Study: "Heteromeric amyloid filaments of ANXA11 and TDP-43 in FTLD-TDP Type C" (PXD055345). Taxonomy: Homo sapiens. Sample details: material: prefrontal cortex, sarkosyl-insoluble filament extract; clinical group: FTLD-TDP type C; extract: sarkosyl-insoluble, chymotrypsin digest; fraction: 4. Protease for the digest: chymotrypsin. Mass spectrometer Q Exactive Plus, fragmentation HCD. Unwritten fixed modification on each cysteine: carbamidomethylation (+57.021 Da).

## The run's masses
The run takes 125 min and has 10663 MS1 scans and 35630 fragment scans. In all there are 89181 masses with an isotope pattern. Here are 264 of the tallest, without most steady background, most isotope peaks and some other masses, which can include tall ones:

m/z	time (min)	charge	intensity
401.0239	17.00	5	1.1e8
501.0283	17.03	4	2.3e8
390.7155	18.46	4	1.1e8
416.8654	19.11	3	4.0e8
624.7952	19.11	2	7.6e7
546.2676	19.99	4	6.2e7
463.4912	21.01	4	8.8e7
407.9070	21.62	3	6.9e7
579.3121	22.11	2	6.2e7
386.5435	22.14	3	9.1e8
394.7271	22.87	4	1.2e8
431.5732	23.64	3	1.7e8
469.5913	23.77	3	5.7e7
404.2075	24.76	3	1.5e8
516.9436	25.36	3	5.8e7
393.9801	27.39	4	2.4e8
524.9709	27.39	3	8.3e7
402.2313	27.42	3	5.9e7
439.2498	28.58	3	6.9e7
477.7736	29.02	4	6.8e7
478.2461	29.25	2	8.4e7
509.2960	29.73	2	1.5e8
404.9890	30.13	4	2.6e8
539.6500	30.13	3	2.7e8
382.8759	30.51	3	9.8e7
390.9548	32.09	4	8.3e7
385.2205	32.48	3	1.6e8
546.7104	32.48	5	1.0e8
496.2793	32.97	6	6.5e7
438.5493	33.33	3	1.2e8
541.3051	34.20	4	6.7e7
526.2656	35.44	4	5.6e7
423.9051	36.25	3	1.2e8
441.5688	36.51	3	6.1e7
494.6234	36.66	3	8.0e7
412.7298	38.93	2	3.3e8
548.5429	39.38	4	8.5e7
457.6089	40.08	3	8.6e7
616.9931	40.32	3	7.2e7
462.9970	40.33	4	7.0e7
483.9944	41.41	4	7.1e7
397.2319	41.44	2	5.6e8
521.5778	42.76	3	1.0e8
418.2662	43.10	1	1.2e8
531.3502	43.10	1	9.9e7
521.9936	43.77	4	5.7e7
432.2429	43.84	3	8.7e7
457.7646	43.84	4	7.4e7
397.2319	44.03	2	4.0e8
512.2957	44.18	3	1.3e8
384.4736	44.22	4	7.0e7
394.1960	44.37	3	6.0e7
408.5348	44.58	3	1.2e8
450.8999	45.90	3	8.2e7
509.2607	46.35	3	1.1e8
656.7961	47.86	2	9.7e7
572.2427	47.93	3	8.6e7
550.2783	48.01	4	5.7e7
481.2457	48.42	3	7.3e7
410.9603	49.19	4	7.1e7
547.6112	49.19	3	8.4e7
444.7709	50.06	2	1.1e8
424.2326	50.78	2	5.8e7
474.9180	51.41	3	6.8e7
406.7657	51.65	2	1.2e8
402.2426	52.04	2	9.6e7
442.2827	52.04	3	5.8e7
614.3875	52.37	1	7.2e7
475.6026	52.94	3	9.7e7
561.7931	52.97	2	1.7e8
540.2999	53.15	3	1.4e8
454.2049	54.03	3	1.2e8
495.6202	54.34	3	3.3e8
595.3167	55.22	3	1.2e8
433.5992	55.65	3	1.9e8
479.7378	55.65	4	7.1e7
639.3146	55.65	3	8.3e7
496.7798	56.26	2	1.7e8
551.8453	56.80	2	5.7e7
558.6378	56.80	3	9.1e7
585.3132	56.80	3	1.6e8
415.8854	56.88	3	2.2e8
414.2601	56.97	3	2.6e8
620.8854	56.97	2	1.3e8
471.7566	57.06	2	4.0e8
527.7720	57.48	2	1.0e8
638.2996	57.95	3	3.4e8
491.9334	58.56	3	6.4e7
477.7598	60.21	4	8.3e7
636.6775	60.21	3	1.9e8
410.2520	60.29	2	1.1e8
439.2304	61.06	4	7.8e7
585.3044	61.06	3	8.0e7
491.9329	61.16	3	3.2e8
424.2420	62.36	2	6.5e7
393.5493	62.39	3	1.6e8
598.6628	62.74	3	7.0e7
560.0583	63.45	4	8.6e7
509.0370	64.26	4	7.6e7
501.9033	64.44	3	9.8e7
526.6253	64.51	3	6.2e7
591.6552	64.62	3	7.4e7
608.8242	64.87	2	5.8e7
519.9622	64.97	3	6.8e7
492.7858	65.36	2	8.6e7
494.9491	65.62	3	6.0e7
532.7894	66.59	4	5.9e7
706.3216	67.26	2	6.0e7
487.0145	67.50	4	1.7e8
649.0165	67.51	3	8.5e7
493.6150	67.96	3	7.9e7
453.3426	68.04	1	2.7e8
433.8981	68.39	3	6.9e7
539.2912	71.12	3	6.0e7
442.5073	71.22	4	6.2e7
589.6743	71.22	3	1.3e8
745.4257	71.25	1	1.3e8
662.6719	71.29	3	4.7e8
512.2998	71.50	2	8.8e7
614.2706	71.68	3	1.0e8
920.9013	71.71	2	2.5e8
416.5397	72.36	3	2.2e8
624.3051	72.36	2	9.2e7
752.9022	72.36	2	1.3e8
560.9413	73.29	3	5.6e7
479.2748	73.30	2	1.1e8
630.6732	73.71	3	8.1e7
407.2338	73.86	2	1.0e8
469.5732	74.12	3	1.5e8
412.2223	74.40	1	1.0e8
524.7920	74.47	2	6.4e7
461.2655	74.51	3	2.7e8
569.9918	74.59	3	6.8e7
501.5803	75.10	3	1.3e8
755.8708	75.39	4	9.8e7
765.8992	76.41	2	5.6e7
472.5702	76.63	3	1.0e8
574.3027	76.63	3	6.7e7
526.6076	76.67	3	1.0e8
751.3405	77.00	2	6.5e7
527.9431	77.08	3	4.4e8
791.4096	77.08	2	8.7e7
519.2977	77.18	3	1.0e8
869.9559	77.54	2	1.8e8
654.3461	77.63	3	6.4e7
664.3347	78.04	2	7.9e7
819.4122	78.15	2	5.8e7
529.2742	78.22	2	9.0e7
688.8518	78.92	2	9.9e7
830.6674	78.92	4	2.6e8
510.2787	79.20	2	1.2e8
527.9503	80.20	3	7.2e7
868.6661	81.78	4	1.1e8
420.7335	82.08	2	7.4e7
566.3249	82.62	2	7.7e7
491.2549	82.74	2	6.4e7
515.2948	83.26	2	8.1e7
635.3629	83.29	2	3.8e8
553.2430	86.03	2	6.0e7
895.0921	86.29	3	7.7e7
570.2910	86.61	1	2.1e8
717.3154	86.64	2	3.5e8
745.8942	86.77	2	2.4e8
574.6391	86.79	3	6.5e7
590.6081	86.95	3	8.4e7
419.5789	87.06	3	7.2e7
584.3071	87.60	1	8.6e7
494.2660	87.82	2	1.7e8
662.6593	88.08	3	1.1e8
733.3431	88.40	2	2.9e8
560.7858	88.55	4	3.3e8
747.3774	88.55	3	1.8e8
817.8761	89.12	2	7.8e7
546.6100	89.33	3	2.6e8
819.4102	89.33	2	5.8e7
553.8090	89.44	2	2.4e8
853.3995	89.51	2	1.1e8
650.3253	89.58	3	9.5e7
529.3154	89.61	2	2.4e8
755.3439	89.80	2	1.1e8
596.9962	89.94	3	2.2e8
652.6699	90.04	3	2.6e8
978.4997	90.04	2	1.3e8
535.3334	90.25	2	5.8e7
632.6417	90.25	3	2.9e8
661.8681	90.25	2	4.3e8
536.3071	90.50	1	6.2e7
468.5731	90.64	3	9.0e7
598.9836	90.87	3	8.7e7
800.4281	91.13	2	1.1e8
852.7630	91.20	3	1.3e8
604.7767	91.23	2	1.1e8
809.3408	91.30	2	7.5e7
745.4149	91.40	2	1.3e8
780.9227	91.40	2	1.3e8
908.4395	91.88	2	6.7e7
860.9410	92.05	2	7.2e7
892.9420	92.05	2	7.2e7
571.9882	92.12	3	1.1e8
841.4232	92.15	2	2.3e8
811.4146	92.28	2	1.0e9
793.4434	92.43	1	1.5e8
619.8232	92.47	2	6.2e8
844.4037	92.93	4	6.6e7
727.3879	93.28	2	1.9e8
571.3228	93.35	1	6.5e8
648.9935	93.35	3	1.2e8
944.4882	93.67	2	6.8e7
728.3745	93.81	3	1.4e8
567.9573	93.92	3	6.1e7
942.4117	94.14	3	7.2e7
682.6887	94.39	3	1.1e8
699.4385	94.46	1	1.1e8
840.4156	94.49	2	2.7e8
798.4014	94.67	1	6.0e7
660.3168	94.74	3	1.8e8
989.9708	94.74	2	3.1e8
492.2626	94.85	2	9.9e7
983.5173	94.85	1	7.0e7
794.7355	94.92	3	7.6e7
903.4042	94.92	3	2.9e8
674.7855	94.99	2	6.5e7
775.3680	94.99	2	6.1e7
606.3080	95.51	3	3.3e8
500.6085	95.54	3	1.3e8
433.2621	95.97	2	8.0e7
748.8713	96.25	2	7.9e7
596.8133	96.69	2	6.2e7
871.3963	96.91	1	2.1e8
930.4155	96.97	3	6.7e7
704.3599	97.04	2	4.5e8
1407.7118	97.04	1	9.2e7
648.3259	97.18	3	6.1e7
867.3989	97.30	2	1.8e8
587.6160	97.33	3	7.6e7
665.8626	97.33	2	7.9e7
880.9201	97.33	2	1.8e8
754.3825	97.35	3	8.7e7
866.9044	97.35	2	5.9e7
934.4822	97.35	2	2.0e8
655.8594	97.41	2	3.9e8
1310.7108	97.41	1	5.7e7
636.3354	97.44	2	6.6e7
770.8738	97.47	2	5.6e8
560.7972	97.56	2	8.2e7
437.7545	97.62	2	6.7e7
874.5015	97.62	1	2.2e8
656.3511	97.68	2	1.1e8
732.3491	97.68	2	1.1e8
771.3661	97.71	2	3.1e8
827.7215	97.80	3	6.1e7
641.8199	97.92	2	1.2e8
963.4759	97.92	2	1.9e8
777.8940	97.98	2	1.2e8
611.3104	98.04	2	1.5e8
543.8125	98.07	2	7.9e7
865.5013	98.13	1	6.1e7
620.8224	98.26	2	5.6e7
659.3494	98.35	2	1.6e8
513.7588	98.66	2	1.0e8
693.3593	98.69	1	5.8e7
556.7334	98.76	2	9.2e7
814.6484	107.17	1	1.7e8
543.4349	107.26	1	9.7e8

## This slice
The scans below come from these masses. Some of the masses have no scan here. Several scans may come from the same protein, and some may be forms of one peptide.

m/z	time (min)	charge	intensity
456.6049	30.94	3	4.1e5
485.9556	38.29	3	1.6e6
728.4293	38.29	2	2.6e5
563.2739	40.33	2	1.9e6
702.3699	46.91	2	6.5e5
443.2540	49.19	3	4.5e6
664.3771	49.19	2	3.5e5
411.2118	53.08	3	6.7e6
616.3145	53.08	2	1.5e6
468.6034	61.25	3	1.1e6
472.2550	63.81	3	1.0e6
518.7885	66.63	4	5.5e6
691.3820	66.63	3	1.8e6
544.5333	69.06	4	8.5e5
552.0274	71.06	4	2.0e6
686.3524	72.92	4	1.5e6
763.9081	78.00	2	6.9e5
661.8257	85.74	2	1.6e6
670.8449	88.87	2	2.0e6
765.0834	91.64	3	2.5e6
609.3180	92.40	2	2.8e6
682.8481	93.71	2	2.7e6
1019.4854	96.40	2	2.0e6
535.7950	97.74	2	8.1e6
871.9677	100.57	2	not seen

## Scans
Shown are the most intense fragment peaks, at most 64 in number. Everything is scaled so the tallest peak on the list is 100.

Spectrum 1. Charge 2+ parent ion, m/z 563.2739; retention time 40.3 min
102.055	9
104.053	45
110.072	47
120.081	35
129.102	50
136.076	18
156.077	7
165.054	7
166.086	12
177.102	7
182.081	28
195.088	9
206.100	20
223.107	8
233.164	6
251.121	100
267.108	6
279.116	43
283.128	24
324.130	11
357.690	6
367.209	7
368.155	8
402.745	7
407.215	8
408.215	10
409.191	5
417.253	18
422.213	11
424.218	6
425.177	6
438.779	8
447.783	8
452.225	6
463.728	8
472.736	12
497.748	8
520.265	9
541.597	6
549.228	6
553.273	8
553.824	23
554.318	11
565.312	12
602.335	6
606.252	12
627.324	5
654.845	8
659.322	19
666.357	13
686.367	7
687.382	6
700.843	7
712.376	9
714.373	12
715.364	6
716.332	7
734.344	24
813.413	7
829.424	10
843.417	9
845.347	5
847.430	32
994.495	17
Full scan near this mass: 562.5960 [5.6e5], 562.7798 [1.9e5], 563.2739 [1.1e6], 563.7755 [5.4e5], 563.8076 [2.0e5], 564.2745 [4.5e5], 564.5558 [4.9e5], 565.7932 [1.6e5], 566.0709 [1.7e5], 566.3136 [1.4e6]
Peak identities: 182.081 (y1), 283.128 (y2), 549.228 (y4), 606.252 (y5), 734.344 (y6), 847.430 (y7), 424.218 (y7++), 994.495 (y8), 497.748 (y8++), 279.116 (b2), 714.373 (b6), 357.690 (b6++), 843.417 (b7), 422.213 (b7++), 472.736 (b8++), 716.332 (y6-H2O), 829.424 (y7-H2O), 463.728 (b8-H2O++), 251.121 (a2), 195.088 (internal GH), 267.108 (internal HE), 324.130 (internal GHE), 368.155 (internal HET), 425.177 (internal GHET), 452.225 (internal KGHE), 102.055 (imm(E)), 104.053 (imm(M)), 110.072 (imm(H)), 120.081 (imm(F)), 136.076 (imm(Y))
Best candidate: MFLKGHETY - secure, 99%

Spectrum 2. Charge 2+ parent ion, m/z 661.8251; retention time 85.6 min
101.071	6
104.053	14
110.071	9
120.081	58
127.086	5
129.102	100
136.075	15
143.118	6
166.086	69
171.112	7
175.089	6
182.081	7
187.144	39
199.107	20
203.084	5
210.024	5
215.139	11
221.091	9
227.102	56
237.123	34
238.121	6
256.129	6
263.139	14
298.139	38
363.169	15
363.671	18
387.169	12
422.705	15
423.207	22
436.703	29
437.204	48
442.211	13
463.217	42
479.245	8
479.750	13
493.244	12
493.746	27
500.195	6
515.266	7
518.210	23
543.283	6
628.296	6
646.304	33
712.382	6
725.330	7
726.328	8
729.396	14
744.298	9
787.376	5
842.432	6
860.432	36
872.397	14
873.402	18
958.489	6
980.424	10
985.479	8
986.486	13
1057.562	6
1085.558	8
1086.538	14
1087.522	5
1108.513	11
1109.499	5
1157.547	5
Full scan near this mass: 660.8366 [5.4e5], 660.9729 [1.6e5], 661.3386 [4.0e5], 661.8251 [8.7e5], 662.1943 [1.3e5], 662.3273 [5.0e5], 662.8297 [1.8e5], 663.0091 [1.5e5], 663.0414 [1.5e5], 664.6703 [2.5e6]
Peak identities: 166.086 (y1), 237.123 (y2), 463.217 (y4), 980.424 (y9), 1108.513 (y10), 215.139 (b2), 729.396 (b7), 860.432 (b8), 479.245 (b9++), 1086.538 (b10), 842.432 (b8-H2O), 187.144 (a2), 256.129 (internal PGT), 298.139 (internal PEA), 387.169 (internal PGTM), 518.210 (internal PGTMM), 104.053 (imm(M)), 120.081 (imm(F))
Best candidate: TLKPGTMMPEAF - secure, 99%

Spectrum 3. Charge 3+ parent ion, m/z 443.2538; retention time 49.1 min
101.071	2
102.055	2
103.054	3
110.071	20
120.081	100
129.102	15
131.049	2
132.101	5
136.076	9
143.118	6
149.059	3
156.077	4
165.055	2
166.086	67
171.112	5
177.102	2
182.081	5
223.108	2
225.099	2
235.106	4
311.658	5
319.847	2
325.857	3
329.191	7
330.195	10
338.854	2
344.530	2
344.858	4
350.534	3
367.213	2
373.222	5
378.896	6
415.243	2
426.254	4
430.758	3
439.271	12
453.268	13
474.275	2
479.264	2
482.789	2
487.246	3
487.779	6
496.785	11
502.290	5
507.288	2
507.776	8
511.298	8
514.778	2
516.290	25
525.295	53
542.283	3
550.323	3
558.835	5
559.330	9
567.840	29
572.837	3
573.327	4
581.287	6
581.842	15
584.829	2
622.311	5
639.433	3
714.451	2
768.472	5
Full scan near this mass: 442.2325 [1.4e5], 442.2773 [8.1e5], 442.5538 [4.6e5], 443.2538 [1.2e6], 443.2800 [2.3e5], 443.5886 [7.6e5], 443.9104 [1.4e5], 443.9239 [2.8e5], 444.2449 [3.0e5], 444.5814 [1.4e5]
Peak identities: 166.086 (y1), 639.433 (b5), 768.472 (b6), 453.268 (b7++), 496.785 (b8++), 525.295 (b9++), 581.842 (b10++), 487.779 (b8-H2O++), 516.290 (b9-H2O++), 572.837 (b10-H2O++), 573.327 (b10-NH3++), 143.118 (internal GI-CO), 171.112 (internal GI), 225.099 (internal HS), 101.071 (imm(Q)), 102.055 (imm(E)), 110.071 (imm(H)), 120.081 (imm(F))
Best candidate: KRLLQEHSGIF - secure, 99%

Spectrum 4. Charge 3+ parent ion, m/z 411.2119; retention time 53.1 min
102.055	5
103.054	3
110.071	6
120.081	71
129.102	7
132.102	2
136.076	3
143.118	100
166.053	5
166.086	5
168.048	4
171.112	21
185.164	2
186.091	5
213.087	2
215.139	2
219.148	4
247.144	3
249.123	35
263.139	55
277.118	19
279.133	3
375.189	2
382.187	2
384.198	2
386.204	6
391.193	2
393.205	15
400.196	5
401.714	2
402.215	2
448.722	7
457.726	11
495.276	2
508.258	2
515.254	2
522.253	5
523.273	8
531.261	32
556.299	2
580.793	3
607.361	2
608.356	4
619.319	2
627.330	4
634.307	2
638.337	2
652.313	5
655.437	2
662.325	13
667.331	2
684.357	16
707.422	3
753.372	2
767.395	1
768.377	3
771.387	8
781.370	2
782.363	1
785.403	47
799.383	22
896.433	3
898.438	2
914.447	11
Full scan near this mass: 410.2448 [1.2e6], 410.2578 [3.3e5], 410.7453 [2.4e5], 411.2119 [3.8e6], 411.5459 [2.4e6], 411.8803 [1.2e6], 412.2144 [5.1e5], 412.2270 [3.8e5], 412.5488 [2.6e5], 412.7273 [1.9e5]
Peak identities: 166.086 (y1), 263.139 (y2), 400.196 (y3), 556.299 (y4), 627.330 (y5), 684.357 (y6), 785.403 (y7), 393.205 (y7++), 914.447 (y8), 457.726 (y8++), 531.261 (y9++), 580.793 (y10++), 171.112 (b2), 382.187 (y3-H2O), 667.331 (y6-NH3), 767.395 (y7-H2O), 768.377 (y7-NH3), 384.198 (y7-H2O++), 896.433 (y8-H2O), 448.722 (y8-H2O++), 522.253 (y9-H2O++), 143.118 (a2), 219.148 (internal VF-CO), 247.144 (internal VF), 249.123 (internal FE-CO), 277.118 (internal FE), 102.055 (imm(E)), 110.071 (imm(H)), 120.081 (imm(F))
Best candidate: AVFETGARHPF - secure, 99%

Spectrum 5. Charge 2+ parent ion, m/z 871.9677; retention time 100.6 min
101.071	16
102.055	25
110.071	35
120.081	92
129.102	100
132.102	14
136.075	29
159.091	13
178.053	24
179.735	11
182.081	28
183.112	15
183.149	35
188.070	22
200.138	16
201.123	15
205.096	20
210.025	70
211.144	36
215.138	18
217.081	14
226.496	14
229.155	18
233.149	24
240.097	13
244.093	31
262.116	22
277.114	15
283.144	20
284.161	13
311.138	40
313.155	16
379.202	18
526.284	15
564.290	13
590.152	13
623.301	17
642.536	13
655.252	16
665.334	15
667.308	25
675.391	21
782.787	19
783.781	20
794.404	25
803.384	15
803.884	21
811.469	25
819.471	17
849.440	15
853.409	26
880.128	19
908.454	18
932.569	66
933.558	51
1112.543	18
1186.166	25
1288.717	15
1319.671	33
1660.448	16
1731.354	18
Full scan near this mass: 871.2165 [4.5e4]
Peak identities: no assignments
Best candidate: unassigned

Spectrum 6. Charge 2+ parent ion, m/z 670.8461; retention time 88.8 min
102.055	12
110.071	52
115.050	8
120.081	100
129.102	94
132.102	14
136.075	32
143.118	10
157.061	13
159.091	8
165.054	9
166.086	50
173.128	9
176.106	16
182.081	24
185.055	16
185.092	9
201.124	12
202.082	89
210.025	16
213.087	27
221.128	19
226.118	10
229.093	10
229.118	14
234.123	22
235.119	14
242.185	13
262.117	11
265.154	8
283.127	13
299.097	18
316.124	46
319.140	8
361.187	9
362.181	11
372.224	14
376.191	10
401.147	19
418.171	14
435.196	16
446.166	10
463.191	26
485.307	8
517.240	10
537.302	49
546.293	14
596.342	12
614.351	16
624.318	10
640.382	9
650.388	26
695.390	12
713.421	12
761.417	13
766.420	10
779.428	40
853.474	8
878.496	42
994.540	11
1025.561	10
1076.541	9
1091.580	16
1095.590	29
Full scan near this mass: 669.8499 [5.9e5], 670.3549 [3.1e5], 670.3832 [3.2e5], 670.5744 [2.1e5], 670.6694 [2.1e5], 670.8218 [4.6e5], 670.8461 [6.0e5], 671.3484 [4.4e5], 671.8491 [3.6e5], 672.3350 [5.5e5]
Peak identities: 166.086 (y1), 265.154 (y2), 537.302 (y5), 650.388 (y6), 779.428 (y7), 878.496 (y8), 1025.561 (y9), 202.082 (b2), 316.124 (b3), 463.191 (b4), 1076.541 (b10), 761.417 (y7-H2O), 185.055 (b2-NH3), 299.097 (b3-NH3), 446.166 (b4-NH3), 435.196 (a4), 201.124 (internal VE-CO), 229.093 (internal NN), 229.118 (internal VE), 234.123 (internal NF-CO), 242.185 (internal IK), 262.117 (internal NF), 361.187 (internal NFV), 372.224 (internal KGSV), 102.055 (imm(E)), 120.081 (imm(F))
Best candidate: SNNFVEIKGSVF - secure, 99%

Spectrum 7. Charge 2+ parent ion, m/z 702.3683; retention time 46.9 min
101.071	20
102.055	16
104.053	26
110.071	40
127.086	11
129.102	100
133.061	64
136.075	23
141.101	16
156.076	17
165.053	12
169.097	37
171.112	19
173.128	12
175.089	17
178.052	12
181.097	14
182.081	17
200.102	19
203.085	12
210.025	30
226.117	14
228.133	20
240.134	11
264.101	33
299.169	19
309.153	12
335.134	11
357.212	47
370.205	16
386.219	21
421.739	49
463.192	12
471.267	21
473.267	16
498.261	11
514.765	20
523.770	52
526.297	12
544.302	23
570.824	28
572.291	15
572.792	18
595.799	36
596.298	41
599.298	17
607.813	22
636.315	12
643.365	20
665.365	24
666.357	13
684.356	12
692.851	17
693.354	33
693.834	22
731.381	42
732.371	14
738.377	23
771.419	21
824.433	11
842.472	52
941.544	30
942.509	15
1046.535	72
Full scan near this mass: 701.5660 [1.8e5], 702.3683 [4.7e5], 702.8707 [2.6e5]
Peak identities: 133.061 (y1), 264.101 (y2), 335.134 (y3), 463.192 (y4), 473.267 (b5), 544.302 (b6), 643.365 (b7), 771.419 (b8), 386.219 (b8++), 842.472 (b9), 421.739 (b9++), 941.544 (b10), 471.267 (b10++), 570.824 (b12++), 526.297 (b6-H2O), 693.354 (precursor-H2O++), 299.169 (internal AVQ), 370.205 (internal AVQA), 101.071 (imm(Q)), 104.053 (imm(M))
Best candidate: GTSKVAVQAVQAMN - secure, 99%

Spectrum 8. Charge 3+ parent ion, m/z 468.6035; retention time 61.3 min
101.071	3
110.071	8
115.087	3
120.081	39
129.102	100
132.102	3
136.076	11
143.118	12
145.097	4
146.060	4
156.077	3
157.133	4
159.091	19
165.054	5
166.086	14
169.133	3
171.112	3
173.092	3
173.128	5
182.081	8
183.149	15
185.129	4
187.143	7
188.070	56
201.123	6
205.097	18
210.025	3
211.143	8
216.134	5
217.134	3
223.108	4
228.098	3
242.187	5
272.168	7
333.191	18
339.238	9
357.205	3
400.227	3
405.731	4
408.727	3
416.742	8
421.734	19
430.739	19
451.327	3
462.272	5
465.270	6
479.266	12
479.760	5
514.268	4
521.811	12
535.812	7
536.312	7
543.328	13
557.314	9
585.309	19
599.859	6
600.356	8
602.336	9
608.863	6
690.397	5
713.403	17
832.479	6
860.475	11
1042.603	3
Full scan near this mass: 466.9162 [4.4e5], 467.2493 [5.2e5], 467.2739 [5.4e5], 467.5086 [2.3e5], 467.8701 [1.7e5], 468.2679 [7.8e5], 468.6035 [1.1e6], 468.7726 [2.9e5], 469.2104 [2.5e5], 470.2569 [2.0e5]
Peak identities: 205.097 (y1), 333.191 (y2), 543.328 (y4), 272.168 (y4++), 690.397 (y5), 173.092 (b2), 514.268 (b5), 585.309 (b6), 713.403 (b7), 357.205 (b7++), 860.475 (b8), 430.739 (b8++), 479.266 (b9++), 535.812 (b10++), 599.859 (b11++), 421.734 (b8-H2O++), 145.097 (a2), 557.314 (a6), 832.479 (a8), 339.238 (internal PIK), 101.071 (imm(Q)), 120.081 (imm(F)), 159.091 (imm(W)), 536.312 (b10++ isotope), 600.356 (b11++ isotope)
Best candidate: TARQGAKFPIKW isolated at M+1 - secure, 99%

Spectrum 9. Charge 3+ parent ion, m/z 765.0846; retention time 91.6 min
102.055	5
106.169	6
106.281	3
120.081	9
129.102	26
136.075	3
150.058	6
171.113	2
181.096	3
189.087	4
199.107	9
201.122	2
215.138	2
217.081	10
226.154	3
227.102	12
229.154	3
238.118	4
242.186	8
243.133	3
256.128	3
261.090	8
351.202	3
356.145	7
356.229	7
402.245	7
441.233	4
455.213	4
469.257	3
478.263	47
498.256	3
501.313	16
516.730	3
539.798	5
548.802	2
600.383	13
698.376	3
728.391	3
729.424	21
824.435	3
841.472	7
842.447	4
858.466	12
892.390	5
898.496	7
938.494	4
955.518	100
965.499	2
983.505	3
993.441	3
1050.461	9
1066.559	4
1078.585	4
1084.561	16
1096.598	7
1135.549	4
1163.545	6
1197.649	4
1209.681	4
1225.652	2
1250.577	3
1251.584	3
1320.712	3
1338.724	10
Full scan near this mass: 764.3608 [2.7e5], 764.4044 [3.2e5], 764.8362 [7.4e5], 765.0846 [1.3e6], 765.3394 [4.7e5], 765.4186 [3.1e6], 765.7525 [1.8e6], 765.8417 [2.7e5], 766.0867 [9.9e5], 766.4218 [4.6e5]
Peak identities: 402.245 (y3), 501.313 (y4), 600.383 (y5), 729.424 (y6), 858.466 (y7), 955.518 (y8), 478.263 (y8++), 1084.561 (y9), 1197.649 (y10), 698.376 (y12++), 242.186 (b2), 356.229 (b3), 728.391 (b7), 841.472 (b8), 898.496 (b9), 1096.598 (b11), 548.802 (b11++), 1209.681 (b12), 1338.724 (b13), 938.494 (y8-NH3), 469.257 (y8-H2O++), 1066.559 (y9-H2O), 1078.585 (b11-H2O), 539.798 (b11-H2O++), 1320.712 (b13-H2O), 171.113 (internal LG), 181.096 (internal PT-H2O), 189.087 (internal ST), 199.107 (internal PT), 201.122 (internal SL), 215.138 (internal TL), 227.102 (internal EP), 238.118 (internal GPT-H2O), 243.133 (internal LE), 256.128 (internal GPT), 356.145 (internal EPE), 441.233 (internal PTLE), 455.213 (internal PEEV), 102.055 (imm(E))
Best candidate: IKNPSTSLGPTLEPEEVVNRL - secure, 99%

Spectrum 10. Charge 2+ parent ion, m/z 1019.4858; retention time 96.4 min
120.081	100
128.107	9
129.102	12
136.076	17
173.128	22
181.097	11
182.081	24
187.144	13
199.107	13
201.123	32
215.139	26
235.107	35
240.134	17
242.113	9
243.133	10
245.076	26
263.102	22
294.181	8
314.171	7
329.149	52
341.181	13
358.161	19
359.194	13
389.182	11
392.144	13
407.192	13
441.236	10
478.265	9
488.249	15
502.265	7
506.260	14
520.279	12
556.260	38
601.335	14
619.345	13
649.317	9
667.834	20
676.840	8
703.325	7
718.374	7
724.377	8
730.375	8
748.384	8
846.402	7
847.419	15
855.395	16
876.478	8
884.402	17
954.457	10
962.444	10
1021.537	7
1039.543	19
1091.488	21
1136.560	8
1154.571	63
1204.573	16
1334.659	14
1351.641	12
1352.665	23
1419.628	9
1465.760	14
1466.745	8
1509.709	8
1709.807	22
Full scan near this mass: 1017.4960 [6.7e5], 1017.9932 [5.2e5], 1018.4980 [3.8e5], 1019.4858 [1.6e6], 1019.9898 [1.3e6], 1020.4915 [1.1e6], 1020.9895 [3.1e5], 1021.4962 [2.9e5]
Peak identities: 182.081 (y1), 329.149 (y2), 884.402 (y7), 1419.628 (y11), 201.123 (b2), 359.194 (b4), 506.260 (b5), 619.345 (b6), 748.384 (b7), 876.478 (b8), 1039.543 (b9), 520.279 (b9++), 1154.571 (b10), 1352.665 (b12), 676.840 (b12++), 1465.760 (b13), 240.134 (b3-H2O), 341.181 (b4-H2O), 488.249 (b5-H2O), 601.335 (b6-H2O), 730.375 (b7-H2O), 1021.537 (b9-H2O), 1136.560 (b10-H2O), 1334.659 (b12-H2O), 667.834 (b12-H2O++), 724.377 (b13-H2O++), 846.402 (b15-H2O++), 173.128 (a2), 478.265 (a5), 181.097 (internal PT-H2O), 187.144 (internal TI-CO), 199.107 (internal PT), 215.139 (internal TI), 235.107 (internal DF-CO), 243.133 (internal IE), 245.076 (internal ED), 263.102 (internal DF), 358.161 (internal IED), 392.144 (internal EDF), 407.192 (internal KYD), 441.236 (internal PTIE), 556.260 (internal PTIED), 703.325 (internal PTIEDF), 120.081 (imm(F)), 136.076 (imm(Y))
Best candidate: VTGTFIEKYDPTIEDFY - secure, 99%

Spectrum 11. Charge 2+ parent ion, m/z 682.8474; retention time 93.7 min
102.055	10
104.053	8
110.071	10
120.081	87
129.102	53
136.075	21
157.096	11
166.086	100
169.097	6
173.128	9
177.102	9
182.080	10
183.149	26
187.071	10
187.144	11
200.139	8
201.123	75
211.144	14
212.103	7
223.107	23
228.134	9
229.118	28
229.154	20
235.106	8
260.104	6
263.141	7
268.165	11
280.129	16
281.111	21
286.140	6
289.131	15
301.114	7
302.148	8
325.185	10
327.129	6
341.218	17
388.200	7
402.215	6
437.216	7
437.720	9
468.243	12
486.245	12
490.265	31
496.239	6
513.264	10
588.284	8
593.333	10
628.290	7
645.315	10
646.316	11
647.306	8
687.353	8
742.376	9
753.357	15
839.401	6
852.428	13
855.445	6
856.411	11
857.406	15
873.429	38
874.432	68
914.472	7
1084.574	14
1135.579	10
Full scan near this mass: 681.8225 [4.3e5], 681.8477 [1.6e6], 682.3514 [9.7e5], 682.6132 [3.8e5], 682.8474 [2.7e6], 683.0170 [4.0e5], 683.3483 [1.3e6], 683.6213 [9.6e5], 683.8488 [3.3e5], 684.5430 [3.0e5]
Peak identities: 166.086 (y1), 281.111 (y2), 593.333 (y5), 753.357 (y6), 852.428 (y7), 157.096 (b2), 286.140 (b3), 513.264 (b5), 1084.574 (b10), 496.239 (b5-NH3), 129.102 (a2), 301.114 (internal GEN), 388.200 (internal VCK), 402.215 (internal CKI), 102.055 (imm(E)), 120.081 (imm(F))
Best candidate: VGENLVCKIADF - secure, 99%

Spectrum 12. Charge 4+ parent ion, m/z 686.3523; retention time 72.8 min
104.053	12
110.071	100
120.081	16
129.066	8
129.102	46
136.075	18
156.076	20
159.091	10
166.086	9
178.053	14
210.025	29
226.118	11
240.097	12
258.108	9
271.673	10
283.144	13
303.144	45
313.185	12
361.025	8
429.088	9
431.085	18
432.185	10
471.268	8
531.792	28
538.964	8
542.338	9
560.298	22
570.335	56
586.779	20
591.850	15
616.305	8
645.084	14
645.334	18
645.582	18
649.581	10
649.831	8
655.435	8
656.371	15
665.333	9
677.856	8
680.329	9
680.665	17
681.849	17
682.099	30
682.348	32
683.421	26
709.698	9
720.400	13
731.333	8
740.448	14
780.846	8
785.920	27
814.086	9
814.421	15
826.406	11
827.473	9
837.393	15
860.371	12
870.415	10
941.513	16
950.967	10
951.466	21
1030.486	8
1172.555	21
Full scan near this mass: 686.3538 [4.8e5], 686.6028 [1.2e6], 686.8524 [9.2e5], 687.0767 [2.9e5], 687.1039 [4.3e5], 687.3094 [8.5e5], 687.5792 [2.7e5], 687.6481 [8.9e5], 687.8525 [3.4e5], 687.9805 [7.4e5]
Peak identities: 166.086 (y1), 303.144 (y2), 432.185 (y3), 616.305 (y5), 731.333 (y6), 860.371 (y7), 1172.555 (y10), 586.779 (y10++), 780.846 (y13++), 837.393 (y14++), 1030.486 (y18++), 471.268 (b5), 570.335 (b6), 683.421 (b7), 827.473 (b9), 941.513 (b10), 591.850 (b12++), 656.371 (b13++), 720.400 (b14++), 785.920 (b15++), 709.698 (b20+++), 814.086 (b23+++), 542.338 (a6), 681.849 (precursor-H2O++++), 682.099 (precursor-NH3++++), 240.097 (internal EQ-H2O), 258.108 (internal EQ), 313.185 (internal PSK), 104.053 (imm(M)), 110.071 (imm(H)), 120.081 (imm(F)), 682.348 (precursor-NH3++++ isotope), 814.421 (b23+++ isotope)
Best candidate: GRVGTVIGSNKLEQMPSKEDAIEHF - secure, 99%

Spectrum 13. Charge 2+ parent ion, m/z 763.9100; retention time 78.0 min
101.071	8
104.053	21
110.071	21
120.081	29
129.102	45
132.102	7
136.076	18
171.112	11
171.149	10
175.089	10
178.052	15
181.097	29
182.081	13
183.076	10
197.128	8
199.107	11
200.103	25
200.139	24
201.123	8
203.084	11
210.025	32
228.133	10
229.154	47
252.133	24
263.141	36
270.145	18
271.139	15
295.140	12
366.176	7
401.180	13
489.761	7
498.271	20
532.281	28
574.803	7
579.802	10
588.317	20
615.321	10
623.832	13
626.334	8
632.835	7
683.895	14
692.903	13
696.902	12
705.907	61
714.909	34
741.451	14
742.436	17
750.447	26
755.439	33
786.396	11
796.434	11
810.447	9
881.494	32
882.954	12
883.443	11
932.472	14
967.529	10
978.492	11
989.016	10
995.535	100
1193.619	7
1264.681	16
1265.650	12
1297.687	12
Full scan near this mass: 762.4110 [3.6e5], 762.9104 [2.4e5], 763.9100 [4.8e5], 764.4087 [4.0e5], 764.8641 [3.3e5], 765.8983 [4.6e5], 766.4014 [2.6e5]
Peak identities: 132.102 (y1), 263.141 (y2), 532.281 (y5), 200.103 (b2), 271.139 (b3), 810.447 (b8), 881.494 (b9), 995.535 (b10), 498.271 (b10++), 1264.681 (b13), 632.835 (b13++), 183.076 (b2-NH3), 489.761 (b10-NH3++), 588.317 (b12-H2O++), 623.832 (b13-H2O++), 228.133 (internal AVG), 252.133 (internal PTA-H2O), 270.145 (internal PTA), 101.071 (imm(Q)), 104.053 (imm(M))
Best candidate: AQAVGRNIANPTAML - secure, 99%

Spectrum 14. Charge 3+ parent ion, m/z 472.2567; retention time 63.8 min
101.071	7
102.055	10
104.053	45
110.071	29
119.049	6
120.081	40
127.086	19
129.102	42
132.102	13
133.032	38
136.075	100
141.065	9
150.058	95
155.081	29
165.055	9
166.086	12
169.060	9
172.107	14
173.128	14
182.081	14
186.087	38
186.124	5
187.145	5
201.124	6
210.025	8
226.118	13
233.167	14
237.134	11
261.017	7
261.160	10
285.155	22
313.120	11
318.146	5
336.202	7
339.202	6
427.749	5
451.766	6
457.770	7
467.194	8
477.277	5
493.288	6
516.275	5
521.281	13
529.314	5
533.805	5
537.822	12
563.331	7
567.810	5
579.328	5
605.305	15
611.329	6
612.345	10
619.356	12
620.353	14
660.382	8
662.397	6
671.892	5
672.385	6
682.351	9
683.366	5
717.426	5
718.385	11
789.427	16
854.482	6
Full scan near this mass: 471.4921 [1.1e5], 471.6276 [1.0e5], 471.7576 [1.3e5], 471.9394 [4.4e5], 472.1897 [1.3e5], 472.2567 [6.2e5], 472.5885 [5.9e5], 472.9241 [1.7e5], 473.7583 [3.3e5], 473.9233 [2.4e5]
Peak identities: 150.058 (y1), 313.120 (y2), 467.194 (y4), 516.275 (y9++), 186.087 (b2), 285.155 (b3), 521.281 (b5), 620.353 (b6), 169.060 (b2-NH3), 493.288 (a5), 127.086 (internal PG-CO), 155.081 (internal PG), 173.128 (internal SL-CO), 201.124 (internal SL), 237.134 (internal VH), 318.146 (internal PGY), 336.202 (internal VVH), 104.053 (imm(M)), 110.071 (imm(H)), 136.075 (imm(Y))
Best candidate: ANVVHVKSLPGYM - secure, 99%

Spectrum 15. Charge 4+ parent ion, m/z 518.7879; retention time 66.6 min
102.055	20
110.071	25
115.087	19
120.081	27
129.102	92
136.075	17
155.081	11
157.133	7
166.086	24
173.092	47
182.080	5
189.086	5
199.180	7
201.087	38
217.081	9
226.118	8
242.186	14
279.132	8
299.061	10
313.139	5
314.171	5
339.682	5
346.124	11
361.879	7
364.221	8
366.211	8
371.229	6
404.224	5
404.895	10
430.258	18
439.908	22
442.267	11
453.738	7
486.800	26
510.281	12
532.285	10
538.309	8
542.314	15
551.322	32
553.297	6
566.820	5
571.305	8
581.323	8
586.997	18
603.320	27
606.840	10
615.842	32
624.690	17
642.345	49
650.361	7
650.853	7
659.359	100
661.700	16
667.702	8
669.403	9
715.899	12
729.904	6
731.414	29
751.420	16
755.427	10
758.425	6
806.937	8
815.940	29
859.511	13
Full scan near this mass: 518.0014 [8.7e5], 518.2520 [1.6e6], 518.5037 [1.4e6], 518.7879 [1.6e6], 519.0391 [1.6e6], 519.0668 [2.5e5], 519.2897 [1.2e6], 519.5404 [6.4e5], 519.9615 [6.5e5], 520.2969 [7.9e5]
Peak identities: 404.224 (y4), 532.285 (y5), 603.320 (y6), 731.414 (y7), 366.211 (y7++), 859.511 (y8), 430.258 (y8++), 486.800 (y9++), 551.322 (y10++), 615.842 (y11++), 659.359 (y12++), 439.908 (y12+++), 715.899 (y13++), 751.420 (y14++), 815.940 (y15++), 586.997 (y16+++), 624.690 (y17+++), 667.702 (y18+++), 201.087 (b2), 314.171 (b3), 442.267 (b4), 571.305 (b5), 642.345 (b6), 755.427 (b7), 661.700 (b18+++), 542.314 (y10-H2O++), 606.840 (y11-H2O++), 806.937 (y15-H2O++), 553.297 (b5-H2O), 173.092 (a2), 189.086 (internal SE-CO), 217.081 (internal SE), 242.186 (internal LK), 346.124 (internal SEE), 371.229 (internal ELK), 102.055 (imm(E))
Best candidate: AELKEALSEEIKKAQRTGA - secure, 99%

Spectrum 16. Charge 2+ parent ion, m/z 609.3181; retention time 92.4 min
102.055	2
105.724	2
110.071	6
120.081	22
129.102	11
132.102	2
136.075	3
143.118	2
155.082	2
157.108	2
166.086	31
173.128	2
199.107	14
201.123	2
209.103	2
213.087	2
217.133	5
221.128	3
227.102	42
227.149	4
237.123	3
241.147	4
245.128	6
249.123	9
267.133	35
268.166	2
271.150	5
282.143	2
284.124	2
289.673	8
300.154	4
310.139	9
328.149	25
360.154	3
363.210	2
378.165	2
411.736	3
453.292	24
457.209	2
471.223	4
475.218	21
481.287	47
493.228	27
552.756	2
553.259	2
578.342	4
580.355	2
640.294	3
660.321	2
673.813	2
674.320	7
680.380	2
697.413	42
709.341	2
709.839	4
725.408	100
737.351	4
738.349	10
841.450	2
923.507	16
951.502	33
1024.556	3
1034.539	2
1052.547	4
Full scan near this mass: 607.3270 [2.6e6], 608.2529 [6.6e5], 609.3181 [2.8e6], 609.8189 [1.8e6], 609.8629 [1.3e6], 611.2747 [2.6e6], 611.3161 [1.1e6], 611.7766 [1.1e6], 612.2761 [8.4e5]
Peak identities: 166.086 (y1), 267.133 (y2), 493.228 (y4), 640.294 (y5), 737.351 (y6), 271.150 (b2), 481.287 (b4), 578.342 (b5), 289.673 (b5++), 725.408 (b6), 363.210 (b6++), 411.736 (b7++), 951.502 (b8), 1052.547 (b9), 249.123 (y2-H2O), 378.165 (y3-H2O), 475.218 (y4-H2O), 1034.539 (b9-H2O), 453.292 (a4), 697.413 (a6), 923.507 (a8), 1024.556 (a9), 199.107 (internal PE-CO), 217.133 (internal PF-CO), 227.102 (internal PE), 245.128 (internal PF), 310.139 (internal PET-H2O), 328.149 (internal PET), 471.223 (internal PFPE), 102.055 (imm(E)), 120.081 (imm(F))
Best candidate: RNPIPFPETF - secure, 99%

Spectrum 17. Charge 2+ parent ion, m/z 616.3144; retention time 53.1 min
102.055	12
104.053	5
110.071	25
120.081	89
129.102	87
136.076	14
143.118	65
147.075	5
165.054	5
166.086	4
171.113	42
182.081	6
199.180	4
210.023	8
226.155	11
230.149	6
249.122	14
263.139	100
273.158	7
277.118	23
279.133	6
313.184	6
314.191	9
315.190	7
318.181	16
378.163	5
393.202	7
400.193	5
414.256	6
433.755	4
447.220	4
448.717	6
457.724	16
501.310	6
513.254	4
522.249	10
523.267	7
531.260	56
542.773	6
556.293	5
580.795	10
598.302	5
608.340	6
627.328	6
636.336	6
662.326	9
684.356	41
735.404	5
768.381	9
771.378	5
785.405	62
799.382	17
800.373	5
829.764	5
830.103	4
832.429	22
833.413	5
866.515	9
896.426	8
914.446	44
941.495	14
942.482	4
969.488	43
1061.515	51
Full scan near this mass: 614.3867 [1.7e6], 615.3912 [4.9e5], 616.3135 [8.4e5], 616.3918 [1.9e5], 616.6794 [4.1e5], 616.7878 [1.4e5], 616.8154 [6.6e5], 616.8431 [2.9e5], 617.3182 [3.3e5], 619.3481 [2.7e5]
The same neutral mass as scan 4, in a different charge state and at about the same time. Shared peaks include that scan's y5, y6, y7, y7++, y8, y8++, y9++ and y10++.
Peak identities: 166.086 (y1), 263.139 (y2), 400.193 (y3), 556.293 (y4), 627.328 (y5), 684.356 (y6), 785.405 (y7), 393.202 (y7++), 914.446 (y8), 457.724 (y8++), 1061.515 (y9), 531.260 (y9++), 580.795 (y10++), 171.113 (b2), 318.181 (b3), 447.220 (b4), 832.429 (b8), 969.488 (b9), 768.381 (y7-NH3), 448.717 (y8-H2O++), 143.118 (a2), 941.495 (a9), 249.122 (internal FE-CO), 277.118 (internal FE), 378.163 (internal FET), 102.055 (imm(E)), 110.071 (imm(H)), 120.081 (imm(F))
Best candidate: AVFETGARHPF - secure, 99%

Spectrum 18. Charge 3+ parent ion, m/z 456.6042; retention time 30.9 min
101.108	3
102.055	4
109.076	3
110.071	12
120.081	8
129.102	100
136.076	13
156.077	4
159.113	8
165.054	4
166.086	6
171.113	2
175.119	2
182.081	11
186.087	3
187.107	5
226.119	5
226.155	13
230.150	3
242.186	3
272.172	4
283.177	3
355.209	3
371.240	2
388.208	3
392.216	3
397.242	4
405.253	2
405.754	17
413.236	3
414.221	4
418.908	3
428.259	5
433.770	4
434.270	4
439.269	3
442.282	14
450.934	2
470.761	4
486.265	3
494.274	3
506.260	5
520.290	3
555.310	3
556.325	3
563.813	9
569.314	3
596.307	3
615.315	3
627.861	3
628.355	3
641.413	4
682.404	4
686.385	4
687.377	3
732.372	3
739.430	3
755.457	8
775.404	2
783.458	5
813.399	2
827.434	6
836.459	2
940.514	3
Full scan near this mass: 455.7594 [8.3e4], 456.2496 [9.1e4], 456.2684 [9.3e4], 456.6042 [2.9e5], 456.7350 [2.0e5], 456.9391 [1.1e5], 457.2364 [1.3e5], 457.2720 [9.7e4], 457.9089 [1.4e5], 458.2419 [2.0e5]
Peak identities: 392.216 (y4), 827.434 (y8), 414.221 (y8++), 940.514 (y9), 470.761 (y9++), 520.290 (y10++), 563.813 (y11++), 627.861 (y12++), 418.908 (y12+++), 242.186 (b2), 555.310 (y11-NH3++), 450.934 (precursor-NH3+++), 101.108 (imm(K)), 110.071 (imm(H))
Best candidate: IKSVIGHLQTKGS - probable, 90%

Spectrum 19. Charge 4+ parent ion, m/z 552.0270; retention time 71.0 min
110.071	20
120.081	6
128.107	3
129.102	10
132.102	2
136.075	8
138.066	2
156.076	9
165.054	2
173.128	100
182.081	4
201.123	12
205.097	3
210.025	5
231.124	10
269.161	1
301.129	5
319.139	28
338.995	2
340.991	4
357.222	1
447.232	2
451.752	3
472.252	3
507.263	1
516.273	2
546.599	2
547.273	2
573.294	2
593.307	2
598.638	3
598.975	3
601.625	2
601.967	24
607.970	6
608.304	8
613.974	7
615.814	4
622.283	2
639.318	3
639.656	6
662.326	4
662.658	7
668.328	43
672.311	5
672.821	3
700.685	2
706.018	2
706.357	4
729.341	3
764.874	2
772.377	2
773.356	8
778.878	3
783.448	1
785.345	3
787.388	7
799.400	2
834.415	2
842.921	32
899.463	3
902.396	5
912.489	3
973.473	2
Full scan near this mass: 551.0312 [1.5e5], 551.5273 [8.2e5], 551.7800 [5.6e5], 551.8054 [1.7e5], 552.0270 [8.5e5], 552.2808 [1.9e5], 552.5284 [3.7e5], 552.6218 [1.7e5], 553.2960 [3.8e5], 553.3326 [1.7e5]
Peak identities: 182.081 (y1), 319.139 (y2), 447.232 (y3), 615.814 (y10++), 601.625 (y14+++), 639.318 (y15+++), 668.328 (y16+++), 706.018 (y17+++), 201.123 (b2), 973.473 (b8), 608.304 (b10++), 772.377 (b13++), 301.129 (y2-H2O), 706.357 (b12-NH3++), 173.128 (a2), 547.273 (precursor-NH3++++), 357.222 (internal SIR), 472.252 (internal SIRD), 110.071 (imm(H)), 136.075 (imm(Y)), 639.656 (y15+++ isotope)
Best candidate: SLSIRDWDEIRGDNVKHY isolated at M+2 - secure, 98%

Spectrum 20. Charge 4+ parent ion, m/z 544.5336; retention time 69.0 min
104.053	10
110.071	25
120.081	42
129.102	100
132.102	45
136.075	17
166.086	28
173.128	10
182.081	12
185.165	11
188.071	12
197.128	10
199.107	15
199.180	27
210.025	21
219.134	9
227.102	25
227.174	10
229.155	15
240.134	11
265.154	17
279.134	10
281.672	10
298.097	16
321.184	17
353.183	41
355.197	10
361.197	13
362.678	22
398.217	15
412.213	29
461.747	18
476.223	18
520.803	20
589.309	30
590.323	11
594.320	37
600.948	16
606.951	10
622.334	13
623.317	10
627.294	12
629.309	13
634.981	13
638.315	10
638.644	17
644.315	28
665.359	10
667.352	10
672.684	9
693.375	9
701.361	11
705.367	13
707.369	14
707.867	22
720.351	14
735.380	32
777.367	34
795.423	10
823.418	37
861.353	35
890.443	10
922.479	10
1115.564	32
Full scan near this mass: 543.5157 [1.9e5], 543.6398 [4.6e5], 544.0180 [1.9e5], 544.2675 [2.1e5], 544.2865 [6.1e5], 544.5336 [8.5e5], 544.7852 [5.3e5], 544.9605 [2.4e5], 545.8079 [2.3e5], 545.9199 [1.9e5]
Peak identities: 361.197 (y2), 476.223 (y3), 589.309 (y4), 720.351 (y5), 777.367 (y6), 890.443 (y7), 1115.564 (y9), 622.334 (y10++), 735.380 (y12++), 590.323 (b5), 705.367 (b6), 353.183 (b6++), 199.107 (b2-NH3), 355.197 (internal PEK), 104.053 (imm(M))
Best candidate: SKKM[Oxidation]VDPEKPQLGMIDRW isolated at M+1 - secure, 99%

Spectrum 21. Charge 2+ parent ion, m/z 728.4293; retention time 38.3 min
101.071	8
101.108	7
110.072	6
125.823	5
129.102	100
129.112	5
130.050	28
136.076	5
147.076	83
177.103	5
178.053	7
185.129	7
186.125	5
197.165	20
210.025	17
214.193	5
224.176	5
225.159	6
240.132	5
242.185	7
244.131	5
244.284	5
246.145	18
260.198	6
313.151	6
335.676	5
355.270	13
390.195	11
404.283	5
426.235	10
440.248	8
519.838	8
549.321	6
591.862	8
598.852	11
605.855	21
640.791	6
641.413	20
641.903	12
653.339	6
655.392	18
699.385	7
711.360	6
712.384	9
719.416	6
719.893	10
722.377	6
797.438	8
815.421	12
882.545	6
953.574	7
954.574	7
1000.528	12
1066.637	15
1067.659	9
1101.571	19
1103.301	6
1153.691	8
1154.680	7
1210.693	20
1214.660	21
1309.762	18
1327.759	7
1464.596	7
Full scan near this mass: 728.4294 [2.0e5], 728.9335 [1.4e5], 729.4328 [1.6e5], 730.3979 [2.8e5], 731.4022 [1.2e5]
Peak identities: 147.076 (y1), 246.145 (y2), 390.195 (y4), 815.421 (y9), 1000.528 (y11), 1101.571 (y12), 1214.660 (y13), 1327.759 (y14), 242.185 (b2), 355.270 (b3), 882.545 (b9), 953.574 (b10), 1153.691 (b12), 1210.693 (b13), 605.855 (b13++), 1309.762 (b14), 655.392 (b14++), 130.050 (y1-NH3), 224.176 (b2-H2O), 225.159 (b2-NH3), 101.108 (a1), 214.193 (a2), 719.416 (precursor-H2O++), 185.129 (internal AI), 313.151 (internal PSGA), 426.235 (internal PSGAI), 101.071 (imm(Q)), 954.574 (b10 isotope)
Best candidate: KIITGKPSGAISGVQ - probable, 90%

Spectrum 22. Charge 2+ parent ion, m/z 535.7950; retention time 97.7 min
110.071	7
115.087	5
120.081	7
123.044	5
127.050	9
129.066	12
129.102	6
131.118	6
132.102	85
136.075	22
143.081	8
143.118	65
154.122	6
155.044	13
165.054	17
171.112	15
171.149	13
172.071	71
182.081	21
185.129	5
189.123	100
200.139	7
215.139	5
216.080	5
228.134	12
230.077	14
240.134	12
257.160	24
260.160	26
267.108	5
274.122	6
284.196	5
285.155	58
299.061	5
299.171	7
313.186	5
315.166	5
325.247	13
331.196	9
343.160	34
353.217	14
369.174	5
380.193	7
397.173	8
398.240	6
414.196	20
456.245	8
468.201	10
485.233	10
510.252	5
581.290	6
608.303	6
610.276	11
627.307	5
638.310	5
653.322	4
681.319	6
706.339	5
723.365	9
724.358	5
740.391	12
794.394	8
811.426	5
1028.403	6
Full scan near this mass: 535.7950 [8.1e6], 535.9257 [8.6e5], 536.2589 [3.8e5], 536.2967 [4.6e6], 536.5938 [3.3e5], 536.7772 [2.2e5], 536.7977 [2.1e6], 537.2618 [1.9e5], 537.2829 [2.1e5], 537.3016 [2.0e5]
Peak identities: 132.102 (y1), 189.123 (y2), 260.160 (y3), 331.196 (y4), 172.071 (b2), 285.155 (b3), 398.240 (b4), 627.307 (b6), 740.391 (b7), 811.426 (b8), 171.112 (y2-H2O), 313.186 (y4-H2O), 155.044 (b2-NH3), 610.276 (b6-NH3), 723.365 (b7-NH3), 257.160 (a3), 115.087 (internal AA-CO), 129.066 (internal AG), 143.081 (internal AA), 185.129 (internal LA), 200.139 (internal NI-CO), 228.134 (internal NI), 230.077 (internal DN), 299.171 (internal NLA), 343.160 (internal IDN), 414.196 (internal DNLA), 456.245 (internal NIID)
Best candidate: GNIIDNLAAGL - secure, 99%

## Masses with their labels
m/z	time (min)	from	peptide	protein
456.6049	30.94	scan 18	IKSVIGHLQTKGS	IDH3B
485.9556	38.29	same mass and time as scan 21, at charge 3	KIITGKPSGAISGVQ	TBK1
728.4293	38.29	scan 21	KIITGKPSGAISGVQ	TBK1
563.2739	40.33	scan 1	MFLKGHETY	DEGS1 (or a close relative)
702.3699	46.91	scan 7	GTSKVAVQAVQAMN	GUK1
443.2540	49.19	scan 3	KRLLQEHSGIF	GUK1
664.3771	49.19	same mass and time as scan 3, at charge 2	KRLLQEHSGIF	GUK1
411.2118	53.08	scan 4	AVFETGARHPF	IDH3B
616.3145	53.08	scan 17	AVFETGARHPF	IDH3B
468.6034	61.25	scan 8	TARQGAKFPIKW isolated at M+1	YES1 (or a close relative)
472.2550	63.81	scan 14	ANVVHVKSLPGYM	IDH3B
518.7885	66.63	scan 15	AELKEALSEEIKKAQRTGA	GUK1
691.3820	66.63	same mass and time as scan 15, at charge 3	AELKEALSEEIKKAQRTGA	GUK1
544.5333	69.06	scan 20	SKKM[Oxidation]VDPEKPQLGMIDRW isolated at M+1	PARP1
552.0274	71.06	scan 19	SLSIRDWDEIRGDNVKHY isolated at M+2	YES1
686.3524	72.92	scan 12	GRVGTVIGSNKLEQMPSKEDAIEHF	PARP1
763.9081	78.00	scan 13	AQAVGRNIANPTAML	IDH3B
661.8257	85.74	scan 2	TLKPGTMMPEAF	YES1
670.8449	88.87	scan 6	SNNFVEIKGSVF	TAPT1
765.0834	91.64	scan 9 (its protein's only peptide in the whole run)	IKNPSTSLGPTLEPEEVVNRL	HSD17B11 (rests on one peptide)
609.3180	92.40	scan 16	RNPIPFPETF	RTL8A (or a close relative)
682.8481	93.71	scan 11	VGENLVCKIADF	YES1
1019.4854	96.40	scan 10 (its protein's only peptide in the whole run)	VTGTFIEKYDPTIEDFY	RAP2A (or a close relative) (rests on one peptide)
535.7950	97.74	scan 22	GNIIDNLAAGL	IDH3B
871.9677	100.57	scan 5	no label	-

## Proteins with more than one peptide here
- Scans 2, 8, 11 and 19: 4 peptides of Tyrosine-protein kinase Yes (YES1, P07947). These scans cover residues 195-212, 306-317, 404-415 and 427-438 of its 543 residues. 1 of the peptides could also come from a close relative.
- Scans 3, 7 and 15: 3 peptides of Guanylate kinase (GUK1, Q16774). These scans cover residues 22-32, 82-95 and 179-197 of its 197 residues.
- Scans 4, 13, 14, 17, 18 and 22: 5 peptides of Isocitrate dehydrogenase [NAD] subunit beta, mitochondrial (IDH3B, O43837). These scans cover residues 140-152, 274-284, 301-326 and 373-385 of its 385 residues.
- Scans 12 and 20: 2 peptides of Poly [ADP-ribose] polymerase 1 (PARP1, P09874). These scans cover residues 140-157 and 590-614 of its 1014 residues.